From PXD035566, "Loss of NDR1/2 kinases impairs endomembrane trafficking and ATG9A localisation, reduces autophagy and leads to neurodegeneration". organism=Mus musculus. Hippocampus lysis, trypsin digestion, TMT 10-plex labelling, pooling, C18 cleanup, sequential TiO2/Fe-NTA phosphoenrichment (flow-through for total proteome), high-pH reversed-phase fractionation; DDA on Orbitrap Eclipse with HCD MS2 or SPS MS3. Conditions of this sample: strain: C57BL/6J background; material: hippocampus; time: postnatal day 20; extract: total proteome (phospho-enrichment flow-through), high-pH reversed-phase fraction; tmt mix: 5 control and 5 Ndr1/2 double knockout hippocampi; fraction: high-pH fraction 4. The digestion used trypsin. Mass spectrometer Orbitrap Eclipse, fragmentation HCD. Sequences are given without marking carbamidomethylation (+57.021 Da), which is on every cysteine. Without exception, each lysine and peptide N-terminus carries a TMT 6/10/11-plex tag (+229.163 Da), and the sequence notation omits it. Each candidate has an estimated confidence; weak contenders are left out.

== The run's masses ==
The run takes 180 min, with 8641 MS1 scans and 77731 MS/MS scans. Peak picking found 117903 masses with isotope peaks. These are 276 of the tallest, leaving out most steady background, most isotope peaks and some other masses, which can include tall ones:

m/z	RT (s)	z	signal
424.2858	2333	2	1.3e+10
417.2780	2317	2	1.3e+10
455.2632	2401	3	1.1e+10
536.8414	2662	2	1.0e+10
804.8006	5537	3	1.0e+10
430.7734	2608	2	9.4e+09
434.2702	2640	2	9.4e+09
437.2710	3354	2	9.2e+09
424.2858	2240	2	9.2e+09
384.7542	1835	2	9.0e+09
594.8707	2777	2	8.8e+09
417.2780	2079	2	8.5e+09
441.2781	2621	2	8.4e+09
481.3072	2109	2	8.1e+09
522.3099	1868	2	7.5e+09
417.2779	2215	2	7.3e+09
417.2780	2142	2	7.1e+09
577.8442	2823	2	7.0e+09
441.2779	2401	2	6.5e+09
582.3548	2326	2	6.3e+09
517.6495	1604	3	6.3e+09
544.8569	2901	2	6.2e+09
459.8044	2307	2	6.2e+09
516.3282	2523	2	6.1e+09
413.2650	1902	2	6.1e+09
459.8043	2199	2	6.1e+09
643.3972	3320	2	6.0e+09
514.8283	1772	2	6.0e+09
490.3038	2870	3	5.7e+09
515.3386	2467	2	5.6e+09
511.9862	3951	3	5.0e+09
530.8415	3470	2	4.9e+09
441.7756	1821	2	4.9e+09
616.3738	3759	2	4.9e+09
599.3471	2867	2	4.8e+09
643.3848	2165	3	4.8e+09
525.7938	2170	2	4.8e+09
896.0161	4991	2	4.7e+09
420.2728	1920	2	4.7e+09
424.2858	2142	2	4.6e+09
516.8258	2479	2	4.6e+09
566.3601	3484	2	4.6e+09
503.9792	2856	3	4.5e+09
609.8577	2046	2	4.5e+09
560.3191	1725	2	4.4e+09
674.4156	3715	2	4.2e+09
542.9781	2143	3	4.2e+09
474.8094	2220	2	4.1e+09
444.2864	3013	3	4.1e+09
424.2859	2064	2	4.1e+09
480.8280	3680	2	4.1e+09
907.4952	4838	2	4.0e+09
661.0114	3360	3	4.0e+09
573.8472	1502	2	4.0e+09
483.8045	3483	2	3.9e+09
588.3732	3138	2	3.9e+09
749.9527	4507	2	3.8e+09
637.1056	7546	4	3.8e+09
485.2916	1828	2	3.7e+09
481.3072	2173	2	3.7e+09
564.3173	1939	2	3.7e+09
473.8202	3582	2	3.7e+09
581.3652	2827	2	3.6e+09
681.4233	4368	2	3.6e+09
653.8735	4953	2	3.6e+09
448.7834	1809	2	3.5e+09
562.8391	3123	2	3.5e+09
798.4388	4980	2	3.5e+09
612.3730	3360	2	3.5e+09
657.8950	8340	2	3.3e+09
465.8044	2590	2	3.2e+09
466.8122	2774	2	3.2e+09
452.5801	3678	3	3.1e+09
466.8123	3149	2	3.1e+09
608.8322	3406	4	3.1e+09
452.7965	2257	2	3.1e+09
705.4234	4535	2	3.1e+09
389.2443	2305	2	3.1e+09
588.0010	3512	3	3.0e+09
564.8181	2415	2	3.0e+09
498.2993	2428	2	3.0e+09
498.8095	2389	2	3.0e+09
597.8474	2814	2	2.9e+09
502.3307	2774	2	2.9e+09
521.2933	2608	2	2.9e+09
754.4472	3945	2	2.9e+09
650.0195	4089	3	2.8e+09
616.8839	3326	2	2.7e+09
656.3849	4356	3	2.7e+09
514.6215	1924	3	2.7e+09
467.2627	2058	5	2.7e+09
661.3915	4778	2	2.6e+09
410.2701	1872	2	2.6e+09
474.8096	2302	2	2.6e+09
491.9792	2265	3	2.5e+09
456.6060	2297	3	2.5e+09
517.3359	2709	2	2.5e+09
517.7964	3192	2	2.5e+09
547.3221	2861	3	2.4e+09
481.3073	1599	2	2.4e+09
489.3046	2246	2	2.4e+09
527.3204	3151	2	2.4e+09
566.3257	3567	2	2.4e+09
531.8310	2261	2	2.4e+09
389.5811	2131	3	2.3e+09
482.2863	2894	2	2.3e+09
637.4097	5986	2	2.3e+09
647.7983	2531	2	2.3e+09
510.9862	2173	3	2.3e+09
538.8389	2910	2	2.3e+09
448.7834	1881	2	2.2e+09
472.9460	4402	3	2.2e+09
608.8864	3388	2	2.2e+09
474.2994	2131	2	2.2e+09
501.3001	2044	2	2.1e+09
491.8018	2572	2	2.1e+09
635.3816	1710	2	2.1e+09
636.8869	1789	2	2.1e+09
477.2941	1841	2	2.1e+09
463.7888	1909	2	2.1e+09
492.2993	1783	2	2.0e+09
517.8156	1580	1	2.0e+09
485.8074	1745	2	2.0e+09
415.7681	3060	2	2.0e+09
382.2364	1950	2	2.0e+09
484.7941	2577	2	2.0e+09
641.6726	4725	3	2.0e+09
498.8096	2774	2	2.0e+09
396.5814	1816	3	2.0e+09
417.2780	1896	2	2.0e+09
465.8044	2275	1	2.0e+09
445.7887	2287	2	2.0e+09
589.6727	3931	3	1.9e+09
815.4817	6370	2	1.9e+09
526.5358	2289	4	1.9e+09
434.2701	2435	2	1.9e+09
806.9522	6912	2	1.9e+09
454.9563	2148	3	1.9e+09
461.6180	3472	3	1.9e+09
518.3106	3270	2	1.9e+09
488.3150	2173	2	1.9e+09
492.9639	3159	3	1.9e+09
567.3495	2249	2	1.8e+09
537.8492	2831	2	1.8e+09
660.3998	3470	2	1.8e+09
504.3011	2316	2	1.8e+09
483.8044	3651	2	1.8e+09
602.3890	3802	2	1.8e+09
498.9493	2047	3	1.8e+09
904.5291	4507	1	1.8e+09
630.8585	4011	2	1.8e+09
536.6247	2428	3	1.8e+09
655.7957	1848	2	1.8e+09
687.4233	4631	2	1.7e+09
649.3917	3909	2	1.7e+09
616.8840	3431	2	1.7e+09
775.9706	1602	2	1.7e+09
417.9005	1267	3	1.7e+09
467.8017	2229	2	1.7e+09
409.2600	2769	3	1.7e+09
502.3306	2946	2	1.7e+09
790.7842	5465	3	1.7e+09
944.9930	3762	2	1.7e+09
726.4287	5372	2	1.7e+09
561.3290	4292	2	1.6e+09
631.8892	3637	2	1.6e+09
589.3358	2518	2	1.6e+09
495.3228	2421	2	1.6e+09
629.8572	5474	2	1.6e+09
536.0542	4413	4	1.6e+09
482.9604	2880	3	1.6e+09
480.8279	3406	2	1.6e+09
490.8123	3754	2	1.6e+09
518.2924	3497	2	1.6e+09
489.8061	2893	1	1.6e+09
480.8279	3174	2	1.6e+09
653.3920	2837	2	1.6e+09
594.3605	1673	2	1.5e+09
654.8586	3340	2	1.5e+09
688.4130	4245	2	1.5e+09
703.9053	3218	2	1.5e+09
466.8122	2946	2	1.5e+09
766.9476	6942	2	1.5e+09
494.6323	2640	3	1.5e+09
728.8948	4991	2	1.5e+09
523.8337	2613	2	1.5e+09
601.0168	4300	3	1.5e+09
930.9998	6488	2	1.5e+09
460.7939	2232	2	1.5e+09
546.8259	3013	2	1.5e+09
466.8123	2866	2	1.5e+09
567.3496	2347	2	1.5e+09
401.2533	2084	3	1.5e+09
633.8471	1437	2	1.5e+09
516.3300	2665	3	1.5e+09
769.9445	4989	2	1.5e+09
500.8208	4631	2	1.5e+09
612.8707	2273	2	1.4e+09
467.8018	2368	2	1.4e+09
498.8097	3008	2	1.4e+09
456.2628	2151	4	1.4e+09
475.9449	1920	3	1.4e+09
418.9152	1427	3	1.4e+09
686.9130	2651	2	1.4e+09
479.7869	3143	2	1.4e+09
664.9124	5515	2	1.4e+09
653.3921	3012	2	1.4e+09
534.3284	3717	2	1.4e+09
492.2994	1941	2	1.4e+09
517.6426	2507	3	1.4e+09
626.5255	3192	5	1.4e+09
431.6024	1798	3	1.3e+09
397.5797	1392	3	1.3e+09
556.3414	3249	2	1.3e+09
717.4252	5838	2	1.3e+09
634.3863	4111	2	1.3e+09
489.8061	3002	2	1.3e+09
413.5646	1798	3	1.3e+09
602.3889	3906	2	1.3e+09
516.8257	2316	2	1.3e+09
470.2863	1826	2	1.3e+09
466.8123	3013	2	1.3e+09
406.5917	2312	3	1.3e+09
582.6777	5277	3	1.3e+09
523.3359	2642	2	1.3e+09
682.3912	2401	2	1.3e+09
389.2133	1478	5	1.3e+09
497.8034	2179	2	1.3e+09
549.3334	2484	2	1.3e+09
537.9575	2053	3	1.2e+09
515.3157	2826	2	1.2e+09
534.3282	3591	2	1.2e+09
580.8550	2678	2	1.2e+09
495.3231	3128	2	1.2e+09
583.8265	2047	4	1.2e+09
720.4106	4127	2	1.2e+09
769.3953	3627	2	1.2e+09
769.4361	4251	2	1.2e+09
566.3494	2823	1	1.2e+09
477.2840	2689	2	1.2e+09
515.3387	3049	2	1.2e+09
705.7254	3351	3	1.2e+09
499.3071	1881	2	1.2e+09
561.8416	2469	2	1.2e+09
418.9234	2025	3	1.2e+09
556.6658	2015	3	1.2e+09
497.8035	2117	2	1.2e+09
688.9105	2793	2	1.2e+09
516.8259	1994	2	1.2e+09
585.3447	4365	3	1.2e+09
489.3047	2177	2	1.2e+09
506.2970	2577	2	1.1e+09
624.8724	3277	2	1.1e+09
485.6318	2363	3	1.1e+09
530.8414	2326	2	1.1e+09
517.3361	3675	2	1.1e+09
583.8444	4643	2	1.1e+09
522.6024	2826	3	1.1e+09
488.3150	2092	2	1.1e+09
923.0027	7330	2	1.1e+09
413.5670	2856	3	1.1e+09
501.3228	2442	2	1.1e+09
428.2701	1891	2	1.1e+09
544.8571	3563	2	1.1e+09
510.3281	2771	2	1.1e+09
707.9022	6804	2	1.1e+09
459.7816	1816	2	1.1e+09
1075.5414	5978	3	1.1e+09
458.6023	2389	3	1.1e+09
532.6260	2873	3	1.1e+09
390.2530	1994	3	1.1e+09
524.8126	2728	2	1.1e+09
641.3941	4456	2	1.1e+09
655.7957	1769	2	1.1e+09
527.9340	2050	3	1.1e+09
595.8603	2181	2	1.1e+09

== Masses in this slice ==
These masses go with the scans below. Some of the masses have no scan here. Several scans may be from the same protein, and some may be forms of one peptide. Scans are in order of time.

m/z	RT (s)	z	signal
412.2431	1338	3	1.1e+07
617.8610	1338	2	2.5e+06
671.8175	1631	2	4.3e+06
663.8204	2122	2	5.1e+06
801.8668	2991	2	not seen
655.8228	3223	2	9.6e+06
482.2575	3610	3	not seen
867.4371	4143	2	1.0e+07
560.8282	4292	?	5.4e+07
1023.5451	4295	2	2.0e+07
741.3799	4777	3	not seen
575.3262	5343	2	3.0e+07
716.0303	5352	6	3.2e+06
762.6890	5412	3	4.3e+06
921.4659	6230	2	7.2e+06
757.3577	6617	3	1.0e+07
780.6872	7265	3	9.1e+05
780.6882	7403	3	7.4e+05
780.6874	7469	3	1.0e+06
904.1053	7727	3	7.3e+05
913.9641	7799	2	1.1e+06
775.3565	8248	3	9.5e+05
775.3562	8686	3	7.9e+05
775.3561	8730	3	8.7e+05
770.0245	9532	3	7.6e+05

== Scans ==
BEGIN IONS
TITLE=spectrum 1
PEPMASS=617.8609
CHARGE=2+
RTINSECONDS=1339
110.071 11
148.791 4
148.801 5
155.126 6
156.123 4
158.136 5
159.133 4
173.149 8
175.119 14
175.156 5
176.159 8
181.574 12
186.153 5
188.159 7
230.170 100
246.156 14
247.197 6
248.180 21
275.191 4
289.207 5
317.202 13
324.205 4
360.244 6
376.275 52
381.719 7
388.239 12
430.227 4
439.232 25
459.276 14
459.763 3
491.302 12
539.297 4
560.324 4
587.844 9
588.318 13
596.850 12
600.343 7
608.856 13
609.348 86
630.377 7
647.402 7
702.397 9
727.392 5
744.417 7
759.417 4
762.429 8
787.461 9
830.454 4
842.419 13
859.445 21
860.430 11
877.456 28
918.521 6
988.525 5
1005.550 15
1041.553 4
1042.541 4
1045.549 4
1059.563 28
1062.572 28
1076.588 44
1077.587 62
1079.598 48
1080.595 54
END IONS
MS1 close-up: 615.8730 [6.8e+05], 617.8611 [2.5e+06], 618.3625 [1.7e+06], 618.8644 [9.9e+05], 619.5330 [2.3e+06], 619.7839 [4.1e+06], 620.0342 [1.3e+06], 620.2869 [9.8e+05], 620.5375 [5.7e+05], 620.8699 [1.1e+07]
Best hit: SAAERDK
Certainty: 0.99
Protein: Ras/Rap GTPase-activating protein SynGAP (Syngap1, F6SEU4) (or a close relative)
Labelled peaks:
cleaved tag 230.17
prec-NH3++ 609.35
y1+ 376.28
b6+ 859.45
b3+ 459.28
b1+ 317.20
prec-H2O++ 608.86
b6-NH3+ 842.42
b4+ 588.32
y2+ 491.30
b2+ 388.24
b5+ 744.42
y3+ 647.40
y3-NH3+ 630.38
a2+ 360.24
y6+ 918.52
a1+ 289.21
b5-NH3+ 727.39
b6++ 430.23
y4-NH3+ 759.42
a4+ 560.32
y5-NH3+ 830.45
y6++ 459.76

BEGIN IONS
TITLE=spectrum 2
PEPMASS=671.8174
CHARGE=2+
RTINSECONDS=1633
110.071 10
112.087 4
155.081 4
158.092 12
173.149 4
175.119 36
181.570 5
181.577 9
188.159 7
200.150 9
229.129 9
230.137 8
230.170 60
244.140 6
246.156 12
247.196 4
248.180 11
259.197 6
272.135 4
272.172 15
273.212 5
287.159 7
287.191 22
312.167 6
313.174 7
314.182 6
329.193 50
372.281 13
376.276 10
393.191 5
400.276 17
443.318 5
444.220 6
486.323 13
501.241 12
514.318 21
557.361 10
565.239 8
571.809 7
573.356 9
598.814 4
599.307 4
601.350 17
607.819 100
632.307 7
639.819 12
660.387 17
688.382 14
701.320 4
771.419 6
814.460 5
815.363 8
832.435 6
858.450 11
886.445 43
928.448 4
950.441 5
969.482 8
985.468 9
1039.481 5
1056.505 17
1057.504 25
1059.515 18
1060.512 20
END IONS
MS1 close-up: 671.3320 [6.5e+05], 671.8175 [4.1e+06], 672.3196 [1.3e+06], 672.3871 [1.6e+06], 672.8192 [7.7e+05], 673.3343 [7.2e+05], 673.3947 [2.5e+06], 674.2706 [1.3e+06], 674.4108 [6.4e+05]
Best hit: GLNSSM(+15.99)DM(+15.99)AR
Certainty: 0.99
Protein: Ras/Rap GTPase-activating protein SynGAP (Syngap1, F6SEU4)
Labelled peaks:
cleaved tag 230.17
y3-CH4SO+ 329.19
b7-CH4SO+ 886.45
y1+ 175.12
b1+ 287.19
b3+ 514.32
b4+ 601.35
b2+ 400.28
a5+ 660.39
b5+ 688.38
a2+ 372.28
a3+ 486.32
y2+ 246.16
y1-NH3+ 158.09
prec-CH4SO++ 639.82
a4+ 573.36
y2-NH3+ 229.13
a1+ 259.20
b6-CH4SO+ 771.42
y4-CH4SO+ 444.22
y3+ 393.19
b7+ 950.44
immonium R-NH3 112.09

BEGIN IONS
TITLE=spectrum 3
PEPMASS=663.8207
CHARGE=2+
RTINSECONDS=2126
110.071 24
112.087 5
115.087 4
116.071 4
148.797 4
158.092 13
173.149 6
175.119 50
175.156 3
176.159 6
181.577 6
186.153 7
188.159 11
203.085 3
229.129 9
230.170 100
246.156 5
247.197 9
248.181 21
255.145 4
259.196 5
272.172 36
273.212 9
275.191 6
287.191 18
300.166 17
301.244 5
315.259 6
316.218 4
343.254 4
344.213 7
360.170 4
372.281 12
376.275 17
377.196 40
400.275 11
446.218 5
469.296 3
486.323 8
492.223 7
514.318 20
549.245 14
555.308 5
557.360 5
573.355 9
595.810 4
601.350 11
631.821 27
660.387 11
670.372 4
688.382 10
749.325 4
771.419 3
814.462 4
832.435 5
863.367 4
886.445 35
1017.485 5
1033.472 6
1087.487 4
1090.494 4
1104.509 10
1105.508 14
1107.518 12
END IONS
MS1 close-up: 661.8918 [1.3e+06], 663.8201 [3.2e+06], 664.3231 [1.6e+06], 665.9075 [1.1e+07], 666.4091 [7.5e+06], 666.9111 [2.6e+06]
Against scan 2, this peptide measures about 15.99 Da lighter. Recurring here: scan 2's b1+, b2+, b3+, b4+, b5+, y1+ and y2+. Moved by the same mass: that scan's y3+ to 377.20.
Best hit: GLNSSM(+15.99)DMAR
Certainty: 0.99
Protein: Ras/Rap GTPase-activating protein SynGAP (Syngap1, F6SEU4)
Labelled peaks:
cleaved tag 230.17
y1+ 175.12
y3+ 377.20
b7-CH4SO+ 886.45
prec-CH4SO++ 631.82
b3+ 514.32
b1+ 287.19
y1-NH3+ 158.09
a2+ 372.28
b2+ 400.28
a5+ 660.39
b4+ 601.35
b5+ 688.38
y2-NH3+ 229.13
a4+ 573.36
a3+ 486.32
y4+ 492.22
a1+ 259.20
b8-CH4SO+ 1017.49
y2+ 246.16
immonium R-NH3 112.09
y3-NH3+ 360.17
y7-CH4SO+ 749.33
y8-CH4SO+ 863.37
b5-H2O+ 670.37
b6-CH4SO+ 771.42

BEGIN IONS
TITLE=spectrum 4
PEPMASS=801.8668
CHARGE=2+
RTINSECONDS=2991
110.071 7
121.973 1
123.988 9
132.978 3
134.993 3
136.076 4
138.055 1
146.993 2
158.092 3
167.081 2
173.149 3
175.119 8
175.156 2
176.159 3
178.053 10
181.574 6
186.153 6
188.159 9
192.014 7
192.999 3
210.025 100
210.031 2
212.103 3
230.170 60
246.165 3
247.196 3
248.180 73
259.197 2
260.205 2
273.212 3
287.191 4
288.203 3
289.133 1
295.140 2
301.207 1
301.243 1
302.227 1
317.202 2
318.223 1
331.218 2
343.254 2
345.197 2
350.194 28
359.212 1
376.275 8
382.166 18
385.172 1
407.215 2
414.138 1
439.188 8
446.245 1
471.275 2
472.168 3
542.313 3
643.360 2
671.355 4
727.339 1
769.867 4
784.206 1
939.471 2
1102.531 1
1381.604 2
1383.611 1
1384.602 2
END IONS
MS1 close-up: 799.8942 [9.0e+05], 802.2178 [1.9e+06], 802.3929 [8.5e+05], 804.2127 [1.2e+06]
Best hit: GPSAEM(+15.99)QGYMMR
Certainty: 0.75
Other possibilities: GPSAEMQGYM(+15.99)MR (prob. 0.10)
Protein: Ras/Rap GTPase-activating protein SynGAP (Syngap1, F6SEU4)
Labelled peaks for the leading candidate:
cleaved tag 230.17
y1+ 175.12
prec-CH4SO++ 769.87
b5+ 671.36
immonium Y 136.08
b1+ 287.19
b4+ 542.31
y1-NH3+ 158.09
a5+ 643.36
a1+ 259.20
b3+ 471.28
b8-CH4SO+ 939.47
y2-NH3+ 289.13
b9-CH4SO+ 1102.53

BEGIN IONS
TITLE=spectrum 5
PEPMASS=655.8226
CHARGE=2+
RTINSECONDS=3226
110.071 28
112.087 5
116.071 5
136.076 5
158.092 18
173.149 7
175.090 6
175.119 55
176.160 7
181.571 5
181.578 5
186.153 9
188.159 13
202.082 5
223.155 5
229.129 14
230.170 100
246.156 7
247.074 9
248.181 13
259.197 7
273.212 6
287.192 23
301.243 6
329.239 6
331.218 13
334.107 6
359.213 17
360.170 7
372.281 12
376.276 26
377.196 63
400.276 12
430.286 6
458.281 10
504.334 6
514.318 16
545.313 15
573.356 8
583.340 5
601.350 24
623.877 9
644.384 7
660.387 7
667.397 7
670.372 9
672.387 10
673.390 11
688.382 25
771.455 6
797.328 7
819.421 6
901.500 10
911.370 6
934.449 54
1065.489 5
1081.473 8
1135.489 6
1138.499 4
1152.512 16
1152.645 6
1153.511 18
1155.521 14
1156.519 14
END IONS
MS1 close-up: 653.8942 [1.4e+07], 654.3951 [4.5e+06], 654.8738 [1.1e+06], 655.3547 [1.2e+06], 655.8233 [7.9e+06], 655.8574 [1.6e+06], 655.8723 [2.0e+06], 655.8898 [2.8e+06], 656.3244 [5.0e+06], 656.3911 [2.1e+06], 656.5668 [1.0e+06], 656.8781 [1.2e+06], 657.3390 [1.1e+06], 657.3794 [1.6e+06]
Compared with scan 3, the neutral mass is about 16.00 Da lighter. Shared peaks include scan 3's b1+, b2+, b3+, b4+, b5+, y1+, y2+ and y3+.
Best hit: GLNSSMDMAR
Certainty: 0.99
Protein: Ras/Rap GTPase-activating protein SynGAP (Syngap1, F6SEU4)
Labelled peaks:
cleaved tag 230.17
y3+ 377.20
y1+ 175.12
b7+ 934.45
b5+ 688.38
b4+ 601.35
b1+ 287.19
y1-NH3+ 158.09
b3+ 514.32
y2-NH3+ 229.13
a2+ 372.28
b2+ 400.28
b5-H2O+ 670.37
int. MD 247.07
a4+ 573.36
y2+ 246.16
y7+ 797.33
a1+ 259.20
y3-NH3+ 360.17
a5+ 660.39
b6+ 819.42
y8+ 911.37
int. SMD 334.11
b8+ 1065.49
immonium R-NH3 112.09
b4-H2O+ 583.34
int. NS 202.08

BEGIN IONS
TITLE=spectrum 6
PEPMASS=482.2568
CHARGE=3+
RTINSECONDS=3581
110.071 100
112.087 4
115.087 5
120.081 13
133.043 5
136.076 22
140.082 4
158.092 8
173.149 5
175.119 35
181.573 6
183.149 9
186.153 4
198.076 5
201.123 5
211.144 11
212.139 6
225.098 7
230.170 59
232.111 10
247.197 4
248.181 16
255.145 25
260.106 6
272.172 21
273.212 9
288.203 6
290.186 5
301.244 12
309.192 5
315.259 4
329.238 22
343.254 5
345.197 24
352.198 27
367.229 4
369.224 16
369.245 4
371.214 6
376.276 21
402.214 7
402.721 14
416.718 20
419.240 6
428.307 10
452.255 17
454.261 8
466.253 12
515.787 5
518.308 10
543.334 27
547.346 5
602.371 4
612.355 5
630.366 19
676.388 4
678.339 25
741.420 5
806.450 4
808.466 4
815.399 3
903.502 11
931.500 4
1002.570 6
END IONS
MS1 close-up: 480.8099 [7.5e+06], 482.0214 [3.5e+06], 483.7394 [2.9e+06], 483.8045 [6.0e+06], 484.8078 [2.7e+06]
Best hit: VVN(+0.98)SHCVFPR
Certainty: 0.99
Protein: Ras/Rap GTPase-activating protein SynGAP (Syngap1, F6SEU4)
Labelled peaks:
immonium H 110.07
cleaved tag 230.17
y1+ 175.12
b3+ 543.33
y2-NH3+ 255.15
y5+ 678.34
b1+ 329.24
y2+ 272.17
b4+ 630.37
immonium F 120.08
a1+ 301.24
b2+ 428.31
int. CV-CO 232.11
y4+ 518.31
y1-NH3+ 158.09
int. SH 225.10
y3-NH3+ 402.21
y3+ 419.24
int. CV 260.11
b4-H2O+ 612.36
immonium C(cam) 133.04
immonium R-NH3 112.09
a4+ 602.37
y6+ 815.40

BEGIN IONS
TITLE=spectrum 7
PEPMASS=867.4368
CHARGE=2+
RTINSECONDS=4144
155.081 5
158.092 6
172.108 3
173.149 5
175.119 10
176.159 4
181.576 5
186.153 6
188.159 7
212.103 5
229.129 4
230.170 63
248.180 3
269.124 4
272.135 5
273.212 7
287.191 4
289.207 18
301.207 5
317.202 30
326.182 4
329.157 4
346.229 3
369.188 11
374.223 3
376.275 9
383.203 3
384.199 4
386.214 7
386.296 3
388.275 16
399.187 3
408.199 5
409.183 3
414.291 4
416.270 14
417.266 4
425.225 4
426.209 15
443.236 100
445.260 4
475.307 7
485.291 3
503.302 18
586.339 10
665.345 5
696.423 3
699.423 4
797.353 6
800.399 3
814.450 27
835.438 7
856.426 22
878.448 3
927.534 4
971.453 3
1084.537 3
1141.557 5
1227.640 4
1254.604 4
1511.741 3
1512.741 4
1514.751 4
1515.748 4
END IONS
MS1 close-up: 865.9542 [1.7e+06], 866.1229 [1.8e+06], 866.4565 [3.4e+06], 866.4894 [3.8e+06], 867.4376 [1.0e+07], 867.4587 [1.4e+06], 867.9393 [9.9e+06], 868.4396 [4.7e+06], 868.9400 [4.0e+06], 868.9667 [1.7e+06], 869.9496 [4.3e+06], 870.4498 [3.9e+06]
Best hit: SVSM(+15.99)LDLQGDGPGGR
Certainty: 0.99
Protein: Ras/Rap GTPase-activating protein SynGAP (Syngap1, F6SEU4)
Labelled peaks:
y5+ 443.24
cleaved tag 230.17
b1+ 317.20
b6-CH4SO+ 814.45
y9+ 856.43
a1+ 289.21
b3+ 503.30
a2+ 388.28
y5-NH3+ 426.21
b2+ 416.27
y4-NH3+ 369.19
y1+ 175.12
b4-CH4SO+ 586.34
prec-CH4SO++ 835.44
a3+ 475.31
y4+ 386.21
y1-NH3+ 158.09
int. GPG 212.10
int. GP 155.08
y3-NH3+ 272.14
b5-CH4SO+ 699.42
y13-CH4SO+ 1254.60
b10-CH4SO+ 1227.64
int. GPGG 269.12
b7-CH4SO+ 927.53
y11+ 1084.54
b3-H2O+ 485.29
y10+ 971.45
b6+ 878.45

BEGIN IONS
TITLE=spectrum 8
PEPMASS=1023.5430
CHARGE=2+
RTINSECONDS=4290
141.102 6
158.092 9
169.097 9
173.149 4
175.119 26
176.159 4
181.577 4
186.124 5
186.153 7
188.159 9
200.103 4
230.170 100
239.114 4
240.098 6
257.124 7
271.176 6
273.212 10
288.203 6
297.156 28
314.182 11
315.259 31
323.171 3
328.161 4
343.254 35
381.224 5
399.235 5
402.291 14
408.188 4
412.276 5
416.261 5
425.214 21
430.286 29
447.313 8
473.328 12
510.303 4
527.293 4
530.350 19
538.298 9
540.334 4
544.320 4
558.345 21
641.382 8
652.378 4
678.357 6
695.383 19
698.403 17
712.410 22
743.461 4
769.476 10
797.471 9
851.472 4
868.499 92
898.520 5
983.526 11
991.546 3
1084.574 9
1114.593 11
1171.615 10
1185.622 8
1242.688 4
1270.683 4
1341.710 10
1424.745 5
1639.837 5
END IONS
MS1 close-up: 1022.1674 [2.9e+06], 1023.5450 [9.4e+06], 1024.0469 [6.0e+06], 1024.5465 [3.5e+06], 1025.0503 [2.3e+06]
Best hit: LSQM(+15.99)GVTTDGVPAQQLR
Certainty: 0.99
Protein: Ras/Rap GTPase-activating protein SynGAP (Syngap1, F6SEU4)
Labelled peaks:
cleaved tag 230.17
y8+ 868.50
b1+ 343.25
a1+ 315.26
b2+ 430.29
int. PAQ 297.16
y1+ 175.12
y6+ 712.41
int. PAQQ 425.21
b3+ 558.35
y6-NH3+ 695.38
a3+ 530.35
b5-CH4SO+ 698.40
a2+ 402.29
y9+ 983.53
b9-CH4SO+ 1114.59
b10-CH4SO+ 1171.62
y13+ 1341.71
int. PA 169.10
y1-NH3+ 158.09
b6-CH4SO+ 797.47
int. PAQQL 538.30
y10+ 1084.57
b4-CH4SO+ 641.38
y11+ 1185.62
int. QQ 257.12
y2-NH3+ 271.18
y2+ 288.20
int. PA-CO 141.10
b7-CH4SO+ 898.52
y14-CH4SO+ 1424.75
y16-CH4SO+ 1639.84
y3+ 416.26
b2-H2O+ 412.28
y3-NH3+ 399.24
y8-NH3+ 851.47
b3-H2O+ 540.33
int. AQ 200.10
b11-CH4SO+ 1270.68
int. AQQ 328.16
y4-NH3+ 527.29
y4+ 544.32
prec-CH4SO++ 991.55

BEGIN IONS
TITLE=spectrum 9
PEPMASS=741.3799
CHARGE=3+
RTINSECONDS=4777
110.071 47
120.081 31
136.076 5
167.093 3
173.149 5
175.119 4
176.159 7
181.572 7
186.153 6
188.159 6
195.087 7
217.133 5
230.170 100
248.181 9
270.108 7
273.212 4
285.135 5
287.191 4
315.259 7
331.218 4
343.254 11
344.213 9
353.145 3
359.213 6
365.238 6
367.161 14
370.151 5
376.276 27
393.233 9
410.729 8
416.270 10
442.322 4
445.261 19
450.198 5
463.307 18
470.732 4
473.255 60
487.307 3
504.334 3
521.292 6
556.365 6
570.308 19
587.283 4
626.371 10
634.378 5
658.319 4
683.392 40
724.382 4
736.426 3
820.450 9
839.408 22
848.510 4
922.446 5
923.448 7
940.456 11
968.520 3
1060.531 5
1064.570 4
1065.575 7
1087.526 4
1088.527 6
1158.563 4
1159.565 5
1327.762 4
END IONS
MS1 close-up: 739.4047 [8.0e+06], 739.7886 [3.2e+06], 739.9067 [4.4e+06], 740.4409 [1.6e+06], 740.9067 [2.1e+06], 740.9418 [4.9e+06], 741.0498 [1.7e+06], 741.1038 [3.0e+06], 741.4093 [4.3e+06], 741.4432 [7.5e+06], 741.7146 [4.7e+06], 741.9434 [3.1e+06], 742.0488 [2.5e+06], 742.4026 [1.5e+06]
Best hit: GGEPPGDTFAPFHGYSK
Certainty: 0.99
Protein: Ras/Rap GTPase-activating protein SynGAP (Syngap1, F6SEU4)
Labelled peaks:
cleaved tag 230.17
b3+ 473.26
immonium H 110.07
y4+ 683.39
immonium F 120.08
y1+ 376.28
b7+ 839.41
a3+ 445.26
b4+ 570.31
y2+ 463.31
int. PPGD 367.16
b8+ 940.46
y3+ 626.37
b2+ 344.21
y5+ 820.45
y5++ 410.73
int. HG 195.09
int. PGD 270.11
immonium Y 136.08
b8-H2O+ 922.45
int. FH 285.14
b10+ iso1 1159.57
b6+ 724.38
b1+ 287.19
y7+ 1064.57
b9+ 1087.53
b10+ 1158.56
int. HG-CO 167.09

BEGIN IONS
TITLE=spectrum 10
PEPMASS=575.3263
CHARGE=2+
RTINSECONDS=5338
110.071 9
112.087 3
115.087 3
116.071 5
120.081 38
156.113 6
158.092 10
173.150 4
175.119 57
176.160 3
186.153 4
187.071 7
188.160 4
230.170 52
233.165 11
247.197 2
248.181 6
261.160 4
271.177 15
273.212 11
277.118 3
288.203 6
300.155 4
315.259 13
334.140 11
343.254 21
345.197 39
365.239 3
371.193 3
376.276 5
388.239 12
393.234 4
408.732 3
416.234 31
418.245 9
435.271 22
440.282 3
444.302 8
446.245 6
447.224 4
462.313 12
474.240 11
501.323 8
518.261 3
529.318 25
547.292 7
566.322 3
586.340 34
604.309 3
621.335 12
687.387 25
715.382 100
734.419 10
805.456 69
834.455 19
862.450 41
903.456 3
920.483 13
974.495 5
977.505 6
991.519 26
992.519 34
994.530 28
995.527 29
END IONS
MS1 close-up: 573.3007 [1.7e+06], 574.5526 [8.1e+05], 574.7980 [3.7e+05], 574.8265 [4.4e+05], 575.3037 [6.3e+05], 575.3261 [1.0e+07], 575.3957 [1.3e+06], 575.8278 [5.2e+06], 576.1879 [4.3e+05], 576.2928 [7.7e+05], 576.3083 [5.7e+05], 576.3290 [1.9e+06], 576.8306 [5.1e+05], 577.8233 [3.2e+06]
Best hit: DAIGEFIR
Certainty: 0.99
Protein: Ras/Rap GTPase-activating protein SynGAP (Syngap1, F6SEU4)
Labelled peaks:
b5+ 715.38
y7+ 805.46
y1+ 175.12
cleaved tag 230.17
b6+ 862.45
b1+ 345.20
immonium F 120.08
b4+ 586.34
b2+ 416.23
a5+ 687.39
b3+ 529.32
y3+ 435.27
a6+ 834.46
y2-NH3+ 271.18
y5+ 621.34
a2+ 388.24
int. FI-CO 233.17
int. GEF 334.14
y1-NH3+ 158.09
y6+ 734.42
y3-NH3+ 418.25
a3+ 501.32
y4-NH3+ 547.29
int. GE 187.07
y2+ 288.20
int. IGEF 447.22
int. IGE 300.16
int. FI 261.16
y5-NH3+ 604.31
int. AIGE 371.19
prec-H2O++ 566.32
immonium R-NH3 112.09
int. EF 277.12

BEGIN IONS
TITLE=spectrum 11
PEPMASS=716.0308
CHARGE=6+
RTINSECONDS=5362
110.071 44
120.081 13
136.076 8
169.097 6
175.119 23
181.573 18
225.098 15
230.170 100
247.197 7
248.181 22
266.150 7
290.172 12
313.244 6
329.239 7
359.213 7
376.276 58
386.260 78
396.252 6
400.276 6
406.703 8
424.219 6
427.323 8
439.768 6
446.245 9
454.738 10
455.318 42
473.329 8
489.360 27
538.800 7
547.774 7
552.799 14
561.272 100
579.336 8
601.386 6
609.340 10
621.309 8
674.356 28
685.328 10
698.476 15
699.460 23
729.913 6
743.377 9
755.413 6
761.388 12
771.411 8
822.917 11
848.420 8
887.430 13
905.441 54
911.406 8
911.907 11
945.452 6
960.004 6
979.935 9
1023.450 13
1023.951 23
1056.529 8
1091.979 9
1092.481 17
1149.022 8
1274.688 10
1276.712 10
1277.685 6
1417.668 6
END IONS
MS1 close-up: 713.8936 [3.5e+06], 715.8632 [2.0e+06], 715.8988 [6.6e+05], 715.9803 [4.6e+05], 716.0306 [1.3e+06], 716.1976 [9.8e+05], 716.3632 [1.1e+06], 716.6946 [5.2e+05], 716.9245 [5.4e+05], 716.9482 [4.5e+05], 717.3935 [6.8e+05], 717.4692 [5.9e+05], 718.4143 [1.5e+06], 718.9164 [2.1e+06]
Best hit: SEDLSSGVPKPPAASILHSHSYSDEFGPSGTDFTRR picked at isotope +1
Certainty: 0.90
Protein: Ras/Rap GTPase-activating protein SynGAP (Syngap1, F6SEU4)
Labelled peaks:
b3+ 561.27
cleaved tag 230.17
b7+ 905.44
immonium H 110.07
b4+ 674.36
y18++ iso1 1023.95
y1+ 175.12
y19++ iso1 1092.48
immonium F 120.08
y18++ 1023.45
b7-H2O+ 887.43
y4++ 290.17
b5+ 761.39
y16++ iso1 911.91
y12++ 685.33
y17++ 979.94
b2+ 446.25
y19++ 1091.98
b5-H2O+ 743.38
y4+ 579.34
b6+ 848.42
y16++ 911.41
immonium Y 136.08
int. PPA 266.15
int. PPAAS 424.22
b10++ 729.91

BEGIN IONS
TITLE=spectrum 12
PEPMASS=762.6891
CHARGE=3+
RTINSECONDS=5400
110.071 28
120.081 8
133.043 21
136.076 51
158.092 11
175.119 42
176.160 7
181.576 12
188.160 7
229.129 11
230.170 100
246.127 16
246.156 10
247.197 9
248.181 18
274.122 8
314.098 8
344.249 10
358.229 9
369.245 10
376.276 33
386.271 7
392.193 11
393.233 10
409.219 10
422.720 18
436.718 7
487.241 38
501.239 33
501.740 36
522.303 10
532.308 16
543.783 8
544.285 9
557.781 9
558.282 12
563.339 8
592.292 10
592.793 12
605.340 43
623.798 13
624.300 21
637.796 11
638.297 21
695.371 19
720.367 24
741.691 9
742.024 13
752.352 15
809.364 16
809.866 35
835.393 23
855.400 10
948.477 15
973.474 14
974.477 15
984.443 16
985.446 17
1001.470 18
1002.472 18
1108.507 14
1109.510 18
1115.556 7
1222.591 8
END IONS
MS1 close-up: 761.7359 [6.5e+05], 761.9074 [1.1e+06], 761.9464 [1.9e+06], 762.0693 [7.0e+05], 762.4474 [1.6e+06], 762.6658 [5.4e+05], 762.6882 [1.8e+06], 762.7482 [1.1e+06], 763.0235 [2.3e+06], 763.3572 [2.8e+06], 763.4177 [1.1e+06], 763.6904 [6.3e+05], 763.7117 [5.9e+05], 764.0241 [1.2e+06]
Best hit: RYYCELCLDDM(+15.99)LYAR
Certainty: 0.99
Protein: Ras/Rap GTPase-activating protein SynGAP (Syngap1, F6SEU4)
Labelled peaks:
cleaved tag 230.17
immonium Y 136.08
y5-CH4SO+ 605.34
y1+ 175.12
b5++ iso1 501.74
b5++ 501.24
y6-CH4SO+ 720.37
y7-CH4SO+ 835.39
immonium C(cam) 133.04
b3-NH3+ 695.37
y9-CH4SO+ iso1 1109.51
b5+ iso1 1002.47
b5+ 1001.47
b5-NH3+ iso1 985.45
b2-NH3+ 532.31
b5-NH3+ 984.44
b10++ 809.36
y8-CH4SO+ 948.48
a5+ iso1 974.48
a5+ 973.47
y9-CH4SO+ 1108.51
b6++ iso1 558.28
y2-NH3+ 229.13
y1-NH3+ 158.09
b7++ 637.80
y3-NH3+ 392.19
y2+ 246.16
y3+ 409.22
b4-NH3+ 855.40
y4+ 522.30
b6++ 557.78
b4++ 436.72
b1+ 386.27

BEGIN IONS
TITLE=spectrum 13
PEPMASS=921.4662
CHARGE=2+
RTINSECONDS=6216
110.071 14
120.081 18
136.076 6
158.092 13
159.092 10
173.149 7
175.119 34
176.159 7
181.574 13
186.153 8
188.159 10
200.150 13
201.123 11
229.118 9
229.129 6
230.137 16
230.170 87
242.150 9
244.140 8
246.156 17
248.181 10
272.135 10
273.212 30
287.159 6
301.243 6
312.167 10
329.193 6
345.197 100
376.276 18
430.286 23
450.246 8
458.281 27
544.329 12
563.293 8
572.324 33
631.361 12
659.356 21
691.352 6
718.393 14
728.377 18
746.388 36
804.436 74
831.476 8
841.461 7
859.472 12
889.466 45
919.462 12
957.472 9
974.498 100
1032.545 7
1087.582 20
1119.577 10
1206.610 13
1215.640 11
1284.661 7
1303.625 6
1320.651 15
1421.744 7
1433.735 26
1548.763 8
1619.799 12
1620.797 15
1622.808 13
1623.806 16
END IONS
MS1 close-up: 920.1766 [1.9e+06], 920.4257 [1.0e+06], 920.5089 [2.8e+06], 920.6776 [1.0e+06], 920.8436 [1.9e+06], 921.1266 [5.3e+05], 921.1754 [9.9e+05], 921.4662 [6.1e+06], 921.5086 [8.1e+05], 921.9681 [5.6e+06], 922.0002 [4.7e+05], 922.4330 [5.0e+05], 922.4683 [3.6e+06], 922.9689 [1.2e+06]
Best hit: DLNSSIDLQSFM(+15.99)AR
Certainty: 0.99
Protein: Ras/Rap GTPase-activating protein SynGAP (Syngap1, F6SEU4)
Labelled peaks:
b7+ 974.50
b1+ 345.20
cleaved tag 230.17
y7-CH4SO+ 804.44
prec-CH4SO++ 889.47
b5+ 746.39
y1+ 175.12
b3+ 572.32
b2+ 458.28
y13-CH4SO+ 1433.74
a2+ 430.29
b4+ 659.36
b8+ 1087.58
b5-H2O+ 728.38
immonium F 120.08
y2+ 246.16
y12-CH4SO+ 1320.65
a5+ 718.39
y11-CH4SO+ 1206.61
y1-NH3+ 158.09
a3+ 544.33
b6+ 859.47
a4+ 631.36
y8-CH4SO+ 919.46
b9+ 1215.64
int. SI 201.12
y10-CH4SO+ 1119.58
b7-NH3+ 957.47
int. LQ 242.15
int. ID 229.12
y5-CH4SO+ 563.29
a6+ 831.48
b6-H2O+ 841.46
y9-CH4SO+ 1032.55
b10-H2O+ 1284.66
y2-NH3+ 229.13
y3-CH4SO+ 329.19
y6-CH4SO+ 691.35

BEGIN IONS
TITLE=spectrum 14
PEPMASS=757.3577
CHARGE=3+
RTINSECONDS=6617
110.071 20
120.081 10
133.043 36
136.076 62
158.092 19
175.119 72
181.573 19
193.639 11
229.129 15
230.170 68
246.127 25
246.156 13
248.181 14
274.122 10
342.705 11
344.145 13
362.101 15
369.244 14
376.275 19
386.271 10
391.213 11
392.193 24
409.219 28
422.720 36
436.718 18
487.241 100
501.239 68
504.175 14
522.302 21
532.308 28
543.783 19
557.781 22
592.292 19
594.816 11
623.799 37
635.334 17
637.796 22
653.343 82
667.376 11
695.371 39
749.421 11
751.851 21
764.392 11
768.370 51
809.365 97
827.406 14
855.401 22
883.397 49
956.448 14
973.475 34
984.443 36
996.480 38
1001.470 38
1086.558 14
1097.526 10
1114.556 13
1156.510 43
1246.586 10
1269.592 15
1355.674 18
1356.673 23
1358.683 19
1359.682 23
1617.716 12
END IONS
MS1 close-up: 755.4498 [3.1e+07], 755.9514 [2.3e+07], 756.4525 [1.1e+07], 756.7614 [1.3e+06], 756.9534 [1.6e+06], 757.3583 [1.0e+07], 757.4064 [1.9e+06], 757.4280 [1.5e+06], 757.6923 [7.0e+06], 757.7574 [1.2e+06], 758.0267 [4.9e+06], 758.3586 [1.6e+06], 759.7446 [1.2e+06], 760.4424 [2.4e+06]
Relative to scan 12, the neutral mass is about 15.99 Da lighter. Recurring here: that scan's b5++, b6++, b7++, b10++, y1+, y2+, y3+ and y4+.
Best hit: RYYCELCLDDMLYAR
Certainty: 0.99
Protein: Ras/Rap GTPase-activating protein SynGAP (Syngap1, F6SEU4)
Labelled peaks:
b10++ 809.37
y5+ 653.34
y1+ 175.12
b5++ 501.24
cleaved tag 230.17
immonium Y 136.08
y6+ 768.37
y7+ 883.40
y9+ 1156.51
b3-NH3+ 695.37
b5+ 1001.47
y8+ 996.48
immonium C(cam) 133.04
b5-NH3+ 984.44
a5+ 973.48
b2-NH3+ 532.31
y3+ 409.22
int. LC-CO 246.13
y3-NH3+ 392.19
b7++ 637.80
b4-NH3+ 855.40
b6++ 557.78
y4+ 522.30
b9++ 751.85
y1-NH3+ 158.09
b4++ 436.72
y2-NH3+ 229.13
int. DDM 362.10
y10+ 1269.59
a6+ 1086.56
int. CLDD 504.18
int. LDD 344.15
y2+ 246.16
b6+ 1114.56
b10+ 1617.72
b1++ 193.64
b1+ 386.27
int. LC 274.12
b6-NH3+ 1097.53

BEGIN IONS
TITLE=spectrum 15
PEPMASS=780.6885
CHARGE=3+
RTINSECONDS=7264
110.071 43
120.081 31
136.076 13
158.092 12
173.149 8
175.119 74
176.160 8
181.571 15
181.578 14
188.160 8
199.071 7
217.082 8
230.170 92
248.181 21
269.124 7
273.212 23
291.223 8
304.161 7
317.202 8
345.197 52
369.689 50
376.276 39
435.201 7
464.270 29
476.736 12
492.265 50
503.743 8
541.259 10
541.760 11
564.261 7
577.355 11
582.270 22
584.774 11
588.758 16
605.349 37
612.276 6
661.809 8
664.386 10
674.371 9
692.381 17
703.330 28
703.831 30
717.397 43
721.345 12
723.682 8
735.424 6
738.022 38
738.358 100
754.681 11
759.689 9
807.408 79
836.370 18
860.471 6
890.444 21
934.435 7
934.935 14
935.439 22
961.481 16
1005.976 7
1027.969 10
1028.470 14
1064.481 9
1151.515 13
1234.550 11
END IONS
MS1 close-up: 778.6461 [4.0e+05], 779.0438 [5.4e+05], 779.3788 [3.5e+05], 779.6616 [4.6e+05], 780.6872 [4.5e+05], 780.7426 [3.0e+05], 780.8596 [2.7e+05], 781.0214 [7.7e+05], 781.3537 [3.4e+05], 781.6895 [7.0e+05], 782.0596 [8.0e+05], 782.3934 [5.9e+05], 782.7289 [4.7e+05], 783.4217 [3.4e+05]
Best hit: DFLSDM(+15.99)AM(+15.99)SEVDRFMER
Certainty: 0.99
Protein: Ras/Rap GTPase-activating protein SynGAP (Syngap1, F6SEU4)
Labelled peaks:
cleaved tag 230.17
b5+ 807.41
y1+ 175.12
b1+ 345.20
b2+ 492.27
y5++ 369.69
b3+ 605.35
immonium F 120.08
a2+ 464.27
y7-NH3+ 935.44
y4+ 582.27
b6-CH4SO+ 890.44
y6-NH3+ 836.37
b4+ 692.38
b7-CH4SO+ 961.48
y9-NH3+ 1151.52
y7++ 476.74
y1-NH3+ 158.09
y5-NH3+ 721.35
y8++ iso1 541.76
a3+ 577.36
y9++ 584.77
y8++ 541.26
a4+ 664.39
b4-H2O+ 674.37
y8-NH3+ 1064.48
a1+ 317.20
int. SE 217.08
y3+ 435.20
y4-H2O+ 564.26
int. SE-H2O 199.07
y2+ 304.16

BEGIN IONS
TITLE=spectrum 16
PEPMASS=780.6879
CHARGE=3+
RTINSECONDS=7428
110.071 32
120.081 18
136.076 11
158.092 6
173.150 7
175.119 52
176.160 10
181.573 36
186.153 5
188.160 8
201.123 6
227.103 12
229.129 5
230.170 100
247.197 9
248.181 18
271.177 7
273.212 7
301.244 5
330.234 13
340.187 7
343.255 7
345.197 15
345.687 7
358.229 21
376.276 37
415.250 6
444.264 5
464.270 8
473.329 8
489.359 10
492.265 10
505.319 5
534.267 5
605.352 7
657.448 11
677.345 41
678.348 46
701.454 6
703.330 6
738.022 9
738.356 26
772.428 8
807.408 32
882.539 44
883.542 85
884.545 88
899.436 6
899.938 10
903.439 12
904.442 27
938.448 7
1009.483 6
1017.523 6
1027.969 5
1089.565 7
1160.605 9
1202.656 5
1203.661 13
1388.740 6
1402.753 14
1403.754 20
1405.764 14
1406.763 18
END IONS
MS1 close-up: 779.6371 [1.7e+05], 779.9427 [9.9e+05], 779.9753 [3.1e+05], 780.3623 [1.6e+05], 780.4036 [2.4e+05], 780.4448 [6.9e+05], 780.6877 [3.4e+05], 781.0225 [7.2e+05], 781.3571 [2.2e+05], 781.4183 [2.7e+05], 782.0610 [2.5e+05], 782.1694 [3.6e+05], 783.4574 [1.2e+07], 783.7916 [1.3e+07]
Same precursor as scan 15, but 3 min later. A modification may sit on another residue here, which would move the fragments between the two sites. Recurring here: that scan's b1+, b2+, b3+, b5+ and y1+.
Best hit: DFLSDMAM(+15.99)SEVDRFM(+15.99)ER
Certainty: 0.90
Protein: Ras/Rap GTPase-activating protein SynGAP (Syngap1, F6SEU4)
Labelled peaks:
cleaved tag 230.17
y1+ 175.12
b5+ 807.41
immonium F 120.08
b1+ 345.20
b2+ 492.27
a2+ 464.27
b3+ 605.35
b6+ 938.45
y1-NH3+ 158.09
b7+ 1009.48
y4-CH4SO+ 534.27

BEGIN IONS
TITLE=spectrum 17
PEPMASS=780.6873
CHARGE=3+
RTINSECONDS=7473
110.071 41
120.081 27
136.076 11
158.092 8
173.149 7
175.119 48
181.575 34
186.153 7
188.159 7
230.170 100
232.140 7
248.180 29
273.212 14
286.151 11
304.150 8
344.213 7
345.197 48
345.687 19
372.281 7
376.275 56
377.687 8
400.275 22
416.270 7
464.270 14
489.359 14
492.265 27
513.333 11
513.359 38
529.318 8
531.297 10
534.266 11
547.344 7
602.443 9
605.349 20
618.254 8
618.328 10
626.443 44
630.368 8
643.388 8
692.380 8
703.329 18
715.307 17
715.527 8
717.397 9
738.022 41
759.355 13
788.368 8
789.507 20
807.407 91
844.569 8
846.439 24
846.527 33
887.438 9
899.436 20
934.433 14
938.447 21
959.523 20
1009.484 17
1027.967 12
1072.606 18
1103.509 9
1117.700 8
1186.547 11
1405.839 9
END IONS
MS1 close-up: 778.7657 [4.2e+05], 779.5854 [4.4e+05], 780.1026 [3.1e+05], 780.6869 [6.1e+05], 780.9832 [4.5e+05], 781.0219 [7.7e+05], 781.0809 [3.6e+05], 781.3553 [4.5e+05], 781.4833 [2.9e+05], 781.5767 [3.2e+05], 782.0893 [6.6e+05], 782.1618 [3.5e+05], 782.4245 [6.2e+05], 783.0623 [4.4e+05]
The same precursor as scan 16. The peaks in common include scan 16's b1+, b2+, b3+, b5+, b6+, b7+ and y1+.
Best hit: DFLSDMAM(+15.99)SEVDRFM(+15.99)ER
Certainty: 0.99
Protein: Ras/Rap GTPase-activating protein SynGAP (Syngap1, F6SEU4)
Labelled peaks:
cleaved tag 230.17
b5+ 807.41
y1+ 175.12
b1+ 345.20
immonium F 120.08
b2+ 492.27
b6+ 938.45
b3+ 605.35
y5-CH4SO++ 345.69
b7+ 1009.48
a2+ 464.27
prec-CH4SO+++ 759.36
y2-H2O+ 286.15
y4-CH4SO+ 534.27
y1-NH3+ 158.09
b4+ 692.38
y5++ 377.69
Probable co-eluting peptide: DVSSVELLLK (2+), giving y1+ 376.28, y2+ 489.36, b3+ 531.30, y3+ 602.44, b4+ 618.33, y4+ 715.53, b5+ 717.40, y5+ 844.57, b6+ 846.44, b7+ 959.52, b8+ 1072.61, y8+ 1117.70

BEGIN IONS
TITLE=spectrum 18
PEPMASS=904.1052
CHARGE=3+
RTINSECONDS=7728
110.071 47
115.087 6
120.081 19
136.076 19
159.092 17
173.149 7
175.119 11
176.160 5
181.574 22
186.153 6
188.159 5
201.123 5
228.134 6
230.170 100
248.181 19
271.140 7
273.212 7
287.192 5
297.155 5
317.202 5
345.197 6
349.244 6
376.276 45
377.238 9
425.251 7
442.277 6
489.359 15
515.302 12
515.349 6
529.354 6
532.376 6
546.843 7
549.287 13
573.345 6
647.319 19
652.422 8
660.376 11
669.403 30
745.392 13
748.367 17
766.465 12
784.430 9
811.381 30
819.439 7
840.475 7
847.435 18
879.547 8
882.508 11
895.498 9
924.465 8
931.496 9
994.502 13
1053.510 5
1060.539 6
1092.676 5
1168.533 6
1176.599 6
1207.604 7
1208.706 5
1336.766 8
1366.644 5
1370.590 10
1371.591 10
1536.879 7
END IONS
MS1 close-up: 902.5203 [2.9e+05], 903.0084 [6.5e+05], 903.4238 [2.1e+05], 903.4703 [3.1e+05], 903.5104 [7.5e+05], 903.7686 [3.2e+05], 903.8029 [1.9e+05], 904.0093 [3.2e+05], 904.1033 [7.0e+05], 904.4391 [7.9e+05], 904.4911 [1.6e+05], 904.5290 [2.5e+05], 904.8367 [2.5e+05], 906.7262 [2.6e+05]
Best hit: SASGDTVFWGEHFEFN(+0.98)NLPAVR
Certainty: 0.98
Protein: Ras/Rap GTPase-activating protein SynGAP (Syngap1, F6SEU4)
Labelled peaks:
cleaved tag 230.17
immonium H 110.07
y6+ 669.40
immonium F 120.08
b5+ 647.32
b7+ 847.44
immonium W 159.09
b6+ 748.37
b8+ 994.50
y1+ 175.12
y7+ 784.43
y8+ 931.50
y4-NH3+ 425.25
y10+ 1207.60
a7+ 819.44
y4+ 442.28
y9+ 1060.54
b11+ 1366.64
b1+ 317.20

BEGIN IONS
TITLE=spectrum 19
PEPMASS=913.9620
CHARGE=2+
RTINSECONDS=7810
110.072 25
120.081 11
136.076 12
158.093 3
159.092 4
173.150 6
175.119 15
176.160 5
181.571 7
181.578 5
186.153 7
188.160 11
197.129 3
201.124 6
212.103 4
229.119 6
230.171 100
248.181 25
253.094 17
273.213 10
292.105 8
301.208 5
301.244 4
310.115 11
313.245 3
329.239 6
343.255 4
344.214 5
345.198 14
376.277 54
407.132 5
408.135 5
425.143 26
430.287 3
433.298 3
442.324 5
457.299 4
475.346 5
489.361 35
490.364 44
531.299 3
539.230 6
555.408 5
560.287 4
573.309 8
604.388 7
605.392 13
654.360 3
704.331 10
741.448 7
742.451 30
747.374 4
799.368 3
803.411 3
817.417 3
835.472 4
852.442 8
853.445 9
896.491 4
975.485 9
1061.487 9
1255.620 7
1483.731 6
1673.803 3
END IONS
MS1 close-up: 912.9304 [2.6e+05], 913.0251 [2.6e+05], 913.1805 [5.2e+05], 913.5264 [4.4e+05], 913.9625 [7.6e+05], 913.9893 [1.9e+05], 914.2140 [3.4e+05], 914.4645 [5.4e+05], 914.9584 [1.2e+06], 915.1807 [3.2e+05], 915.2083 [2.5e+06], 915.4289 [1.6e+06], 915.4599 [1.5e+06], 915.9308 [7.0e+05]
Best hit: DLN(+0.98)SSIDLQSFMAR
Certainty: 0.50
Other possibilities: another sequence or form (prob. 0.50)
Protein: Ras/Rap GTPase-activating protein SynGAP (Syngap1, F6SEU4), if the peptide is right
Labelled peaks:
cleaved tag 230.17
y1+ 175.12
b1+ 345.20
immonium F 120.08
b7+ 975.49
b3+ 573.31
y7+ 852.44
b5+ 747.37
y1-NH3+ 158.09
a2+ 430.29

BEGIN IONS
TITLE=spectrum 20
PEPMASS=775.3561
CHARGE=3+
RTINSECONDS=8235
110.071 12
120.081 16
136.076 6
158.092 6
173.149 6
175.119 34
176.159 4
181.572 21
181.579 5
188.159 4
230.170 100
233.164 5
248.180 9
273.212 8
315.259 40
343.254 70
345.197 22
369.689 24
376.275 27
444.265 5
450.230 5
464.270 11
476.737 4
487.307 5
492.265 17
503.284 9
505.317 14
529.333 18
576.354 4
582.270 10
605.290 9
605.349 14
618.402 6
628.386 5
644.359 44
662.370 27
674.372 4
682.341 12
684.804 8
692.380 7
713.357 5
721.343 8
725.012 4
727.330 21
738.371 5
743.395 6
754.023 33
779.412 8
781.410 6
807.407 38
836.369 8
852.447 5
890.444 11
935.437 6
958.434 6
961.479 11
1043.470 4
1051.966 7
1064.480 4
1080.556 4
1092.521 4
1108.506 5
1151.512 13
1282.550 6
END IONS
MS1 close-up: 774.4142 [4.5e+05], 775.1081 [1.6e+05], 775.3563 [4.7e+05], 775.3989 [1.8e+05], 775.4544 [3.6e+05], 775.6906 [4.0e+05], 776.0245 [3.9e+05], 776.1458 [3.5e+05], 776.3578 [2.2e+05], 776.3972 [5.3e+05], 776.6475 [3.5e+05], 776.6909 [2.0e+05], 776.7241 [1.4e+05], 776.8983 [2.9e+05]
Compared with scan 17, the neutral mass is about 15.99 Da lighter. The peaks in common include that scan's b1+, b2+, b3+, b4+, b5+ and y1+. Shifted by that mass, divided by the ion's charge: that scan's y5++ to 369.69.
Best hit: DFLSDM(+15.99)AMSEVDRFMER
Certainty: 0.95
Other possibilities: DFLSDMAM(+15.99)SEVDRFMER (prob. 0.05)
Protein: Ras/Rap GTPase-activating protein SynGAP (Syngap1, F6SEU4)
Labelled peaks for the leading candidate:
cleaved tag 230.17
b5+ 807.41
y1+ 175.12
prec-CH4SO+++ 754.02
y5++ 369.69
b1+ 345.20
b2+ 492.27
immonium F 120.08
b3+ 605.35
y9-NH3+ 1151.51
a2+ 464.27
b6-CH4SO+ 890.44
b7-CH4SO+ 961.48
y4+ 582.27
a5+ 779.41
y6-NH3+ 836.37
y5-NH3+ 721.34
b4+ 692.38
y10-NH3+ 1282.55
y7-NH3+ 935.44
y1-NH3+ 158.09
y5+ 738.37
y8-NH3+ 1064.48
b4-H2O+ 674.37
b8-CH4SO+ 1092.52
y7++ 476.74

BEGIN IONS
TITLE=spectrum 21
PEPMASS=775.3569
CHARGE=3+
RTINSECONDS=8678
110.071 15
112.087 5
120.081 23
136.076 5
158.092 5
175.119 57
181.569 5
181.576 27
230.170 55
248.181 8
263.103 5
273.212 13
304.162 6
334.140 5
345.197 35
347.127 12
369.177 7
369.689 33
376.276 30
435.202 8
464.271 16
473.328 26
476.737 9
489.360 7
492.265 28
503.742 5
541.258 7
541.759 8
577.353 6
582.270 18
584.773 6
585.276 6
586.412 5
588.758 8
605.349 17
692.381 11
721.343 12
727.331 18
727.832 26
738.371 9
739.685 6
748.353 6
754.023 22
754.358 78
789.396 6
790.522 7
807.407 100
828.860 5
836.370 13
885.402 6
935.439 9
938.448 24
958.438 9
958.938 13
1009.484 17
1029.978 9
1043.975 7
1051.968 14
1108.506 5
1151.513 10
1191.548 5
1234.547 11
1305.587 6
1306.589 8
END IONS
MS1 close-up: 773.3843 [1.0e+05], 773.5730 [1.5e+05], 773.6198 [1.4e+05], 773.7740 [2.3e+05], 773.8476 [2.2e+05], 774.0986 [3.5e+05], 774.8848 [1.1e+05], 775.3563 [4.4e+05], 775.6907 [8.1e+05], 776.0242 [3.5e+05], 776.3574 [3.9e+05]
The same precursor as scan 20, but 7 min later. A modification may sit on another residue here, which would move the fragments between the two sites. Shared peaks include scan 20's b3+, b4+, b5+, y1+, y4+, y5+, y5++ and y7++.
Best hit: DFLSDMAM(+15.99)SEVDRFMER
Certainty: 0.99
Protein: Ras/Rap GTPase-activating protein SynGAP (Syngap1, F6SEU4)
Labelled peaks:
b5+ 807.41
y1+ 175.12
cleaved tag 230.17
b1+ 345.20
y5++ 369.69
b2+ 492.27
b6+ 938.45
immonium F 120.08
prec-CH4SO+++ 754.02
y4+ 582.27
b3+ 605.35
b7+ 1009.48
a2+ 464.27
y6-NH3+ 836.37
y5-NH3+ 721.34
b4+ 692.38
y9-NH3+ 1151.51
y5+ 738.37
y7-NH3+ 935.44
y7++ 476.74
y8++ iso1 541.76
y3+ 435.20
y8++ 541.26
y2+ 304.16
y9++ iso1 585.28
b5-H2O+ 789.40
y9++ 584.77
a3+ 577.35
y1-NH3+ 158.09
immonium R-NH3 112.09

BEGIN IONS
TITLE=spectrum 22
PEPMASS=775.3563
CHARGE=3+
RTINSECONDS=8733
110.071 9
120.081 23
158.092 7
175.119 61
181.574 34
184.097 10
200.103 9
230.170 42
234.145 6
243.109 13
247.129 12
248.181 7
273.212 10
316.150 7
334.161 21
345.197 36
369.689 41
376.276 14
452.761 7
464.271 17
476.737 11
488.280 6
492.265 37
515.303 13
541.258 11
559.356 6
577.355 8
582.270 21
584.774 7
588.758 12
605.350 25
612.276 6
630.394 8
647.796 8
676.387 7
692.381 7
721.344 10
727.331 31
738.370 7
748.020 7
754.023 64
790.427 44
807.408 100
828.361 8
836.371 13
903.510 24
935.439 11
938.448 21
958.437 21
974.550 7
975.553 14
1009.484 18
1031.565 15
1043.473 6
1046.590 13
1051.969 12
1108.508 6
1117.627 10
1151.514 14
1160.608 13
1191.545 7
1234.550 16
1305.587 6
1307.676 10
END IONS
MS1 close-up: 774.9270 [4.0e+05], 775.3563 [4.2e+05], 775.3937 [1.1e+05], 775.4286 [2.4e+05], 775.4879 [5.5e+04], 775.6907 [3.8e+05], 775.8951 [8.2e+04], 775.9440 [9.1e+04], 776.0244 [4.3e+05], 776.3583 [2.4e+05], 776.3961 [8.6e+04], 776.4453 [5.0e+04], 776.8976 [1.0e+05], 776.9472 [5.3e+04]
The same precursor as scan 20, but 8 min later. A modification may sit on another residue here, which would move the fragments between the two sites. Shared peaks include scan 20's b3+, b4+, b5+, y1+, y4+, y5+, y5++ and y7++.
Best hit: DFLSDMAM(+15.99)SEVDRFMER
Certainty: 0.99
Protein: Ras/Rap GTPase-activating protein SynGAP (Syngap1, F6SEU4)
Labelled peaks:
b5+ 807.41
prec-CH4SO+++ 754.02
y1+ 175.12
cleaved tag 230.17
y5++ 369.69
b2+ 492.27
b1+ 345.20
b3+ 605.35
immonium F 120.08
b6+ 938.45
y4+ 582.27
b7+ 1009.48
a2+ 464.27
y9-NH3+ 1151.51
y6-NH3+ 836.37
y8++ 541.26
y7-NH3+ 935.44
y7++ 476.74
y5-NH3+ 721.34
a3+ 577.36
y9++ 584.77
b4+ 692.38
int. LSD 316.15
y5+ 738.37
y1-NH3+ 158.09

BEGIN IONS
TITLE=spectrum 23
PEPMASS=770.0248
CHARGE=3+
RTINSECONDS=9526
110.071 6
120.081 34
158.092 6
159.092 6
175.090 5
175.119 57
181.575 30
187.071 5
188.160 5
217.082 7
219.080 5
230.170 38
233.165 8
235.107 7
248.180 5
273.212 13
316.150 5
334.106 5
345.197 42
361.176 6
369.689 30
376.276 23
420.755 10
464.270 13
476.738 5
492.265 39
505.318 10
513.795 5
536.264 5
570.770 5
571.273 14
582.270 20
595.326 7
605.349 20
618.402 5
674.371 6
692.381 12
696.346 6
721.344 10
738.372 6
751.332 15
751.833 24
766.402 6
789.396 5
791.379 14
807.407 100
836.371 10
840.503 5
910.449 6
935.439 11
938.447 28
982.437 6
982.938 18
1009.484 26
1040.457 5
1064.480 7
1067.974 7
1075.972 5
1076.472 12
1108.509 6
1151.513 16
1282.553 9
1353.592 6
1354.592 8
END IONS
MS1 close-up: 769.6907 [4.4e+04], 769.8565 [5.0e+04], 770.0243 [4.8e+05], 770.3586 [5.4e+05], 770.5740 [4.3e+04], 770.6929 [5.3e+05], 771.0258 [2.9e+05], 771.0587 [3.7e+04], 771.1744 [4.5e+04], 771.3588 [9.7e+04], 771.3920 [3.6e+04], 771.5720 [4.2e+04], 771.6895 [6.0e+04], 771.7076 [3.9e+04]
Compared with scan 20, the neutral mass is about 15.99 Da lighter. Shared peaks include that scan's b3+, b4+, b5+, y1+, y4+, y5+, y5++ and y7++.
Best hit: DFLSDMAMSEVDRFMER
Certainty: 0.99
Protein: Ras/Rap GTPase-activating protein SynGAP (Syngap1, F6SEU4)
Labelled peaks:
b5+ 807.41
y1+ 175.12
b1+ 345.20
b2+ 492.27
cleaved tag 230.17
immonium F 120.08
y5++ 369.69
b6+ 938.45
b7+ 1009.48
y12++ iso1 751.83
b3+ 605.35
y4+ 582.27
y9-NH3+ 1151.51
y12++ 751.33
a2+ 464.27
b4+ 692.38
y7-NH3+ 935.44
y5-NH3+ 721.34
y6-NH3+ 836.37
y10-NH3+ 1282.55
y11-NH3+ iso1 1354.59
y8-NH3+ 1064.48
int. SE 217.08
y5+ 738.37
y1-NH3+ 158.09
y5-NH3++ 361.18
b4-H2O+ 674.37
y11-NH3+ 1353.59
a6+ 910.45
y16++ 982.44
int. MS 219.08
int. LSD 316.15
y7++ 476.74
int. SDM 334.11
b5-H2O+ 789.40

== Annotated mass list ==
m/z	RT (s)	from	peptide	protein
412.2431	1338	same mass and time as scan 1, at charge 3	SAAERDK	Syngap1 (or a close relative)
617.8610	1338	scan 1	SAAERDK	Syngap1 (or a close relative)
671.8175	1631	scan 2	GLNSSM(+15.99)DM(+15.99)AR	Syngap1
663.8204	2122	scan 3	GLNSSM(+15.99)DMAR	Syngap1
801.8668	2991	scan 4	GPSAEM(+15.99)QGYMMR (site uncertain)	Syngap1
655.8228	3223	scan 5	GLNSSMDMAR	Syngap1
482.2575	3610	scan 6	VVN(+0.98)SHCVFPR	Syngap1
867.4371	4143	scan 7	SVSM(+15.99)LDLQGDGPGGR	Syngap1
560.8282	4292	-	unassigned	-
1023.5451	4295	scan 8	LSQM(+15.99)GVTTDGVPAQQLR	Syngap1
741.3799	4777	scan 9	GGEPPGDTFAPFHGYSK	Syngap1
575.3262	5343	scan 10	DAIGEFIR	Syngap1
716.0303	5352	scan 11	SEDLSSGVPKPPAASILHSHSYSDEFGPSGTDFTRR picked at isotope +1	Syngap1
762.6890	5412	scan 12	RYYCELCLDDM(+15.99)LYAR	Syngap1
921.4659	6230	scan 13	DLNSSIDLQSFM(+15.99)AR	Syngap1
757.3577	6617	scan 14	RYYCELCLDDMLYAR	Syngap1
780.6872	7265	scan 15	DFLSDM(+15.99)AM(+15.99)SEVDRFMER	Syngap1
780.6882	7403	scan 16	DFLSDMAM(+15.99)SEVDRFM(+15.99)ER	Syngap1
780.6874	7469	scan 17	DFLSDMAM(+15.99)SEVDRFM(+15.99)ER	Syngap1
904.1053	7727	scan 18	SASGDTVFWGEHFEFN(+0.98)NLPAVR	Syngap1
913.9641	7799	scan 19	DLN(+0.98)SSIDLQSFMAR (uncertain)	Syngap1, if the peptide is right
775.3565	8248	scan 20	DFLSDM(+15.99)AMSEVDRFMER (site uncertain)	Syngap1
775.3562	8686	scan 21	DFLSDMAM(+15.99)SEVDRFMER	Syngap1
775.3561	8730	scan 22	DFLSDMAM(+15.99)SEVDRFMER	Syngap1
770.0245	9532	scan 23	DFLSDMAMSEVDRFMER	Syngap1

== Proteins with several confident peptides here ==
- Scans 1, 2, 3, 4, 5, 6, 7, 8, 9, 10, 11, 12, 13, 14, 15, 16, 17, 18, 20, 21, 22 and 23: 13 peptides of Ras/Rap GTPase-activating protein SynGAP (Syngap1, F6SEU4). These scans cover residues 235-241, 279-293, 300-321, 463-479, 508-515, 554-563, 750-785, 840-854, 906-922 and 968-1020 of its 1340 residues. 1 of the peptides could also come from a close relative. Scan 19 may belong here too.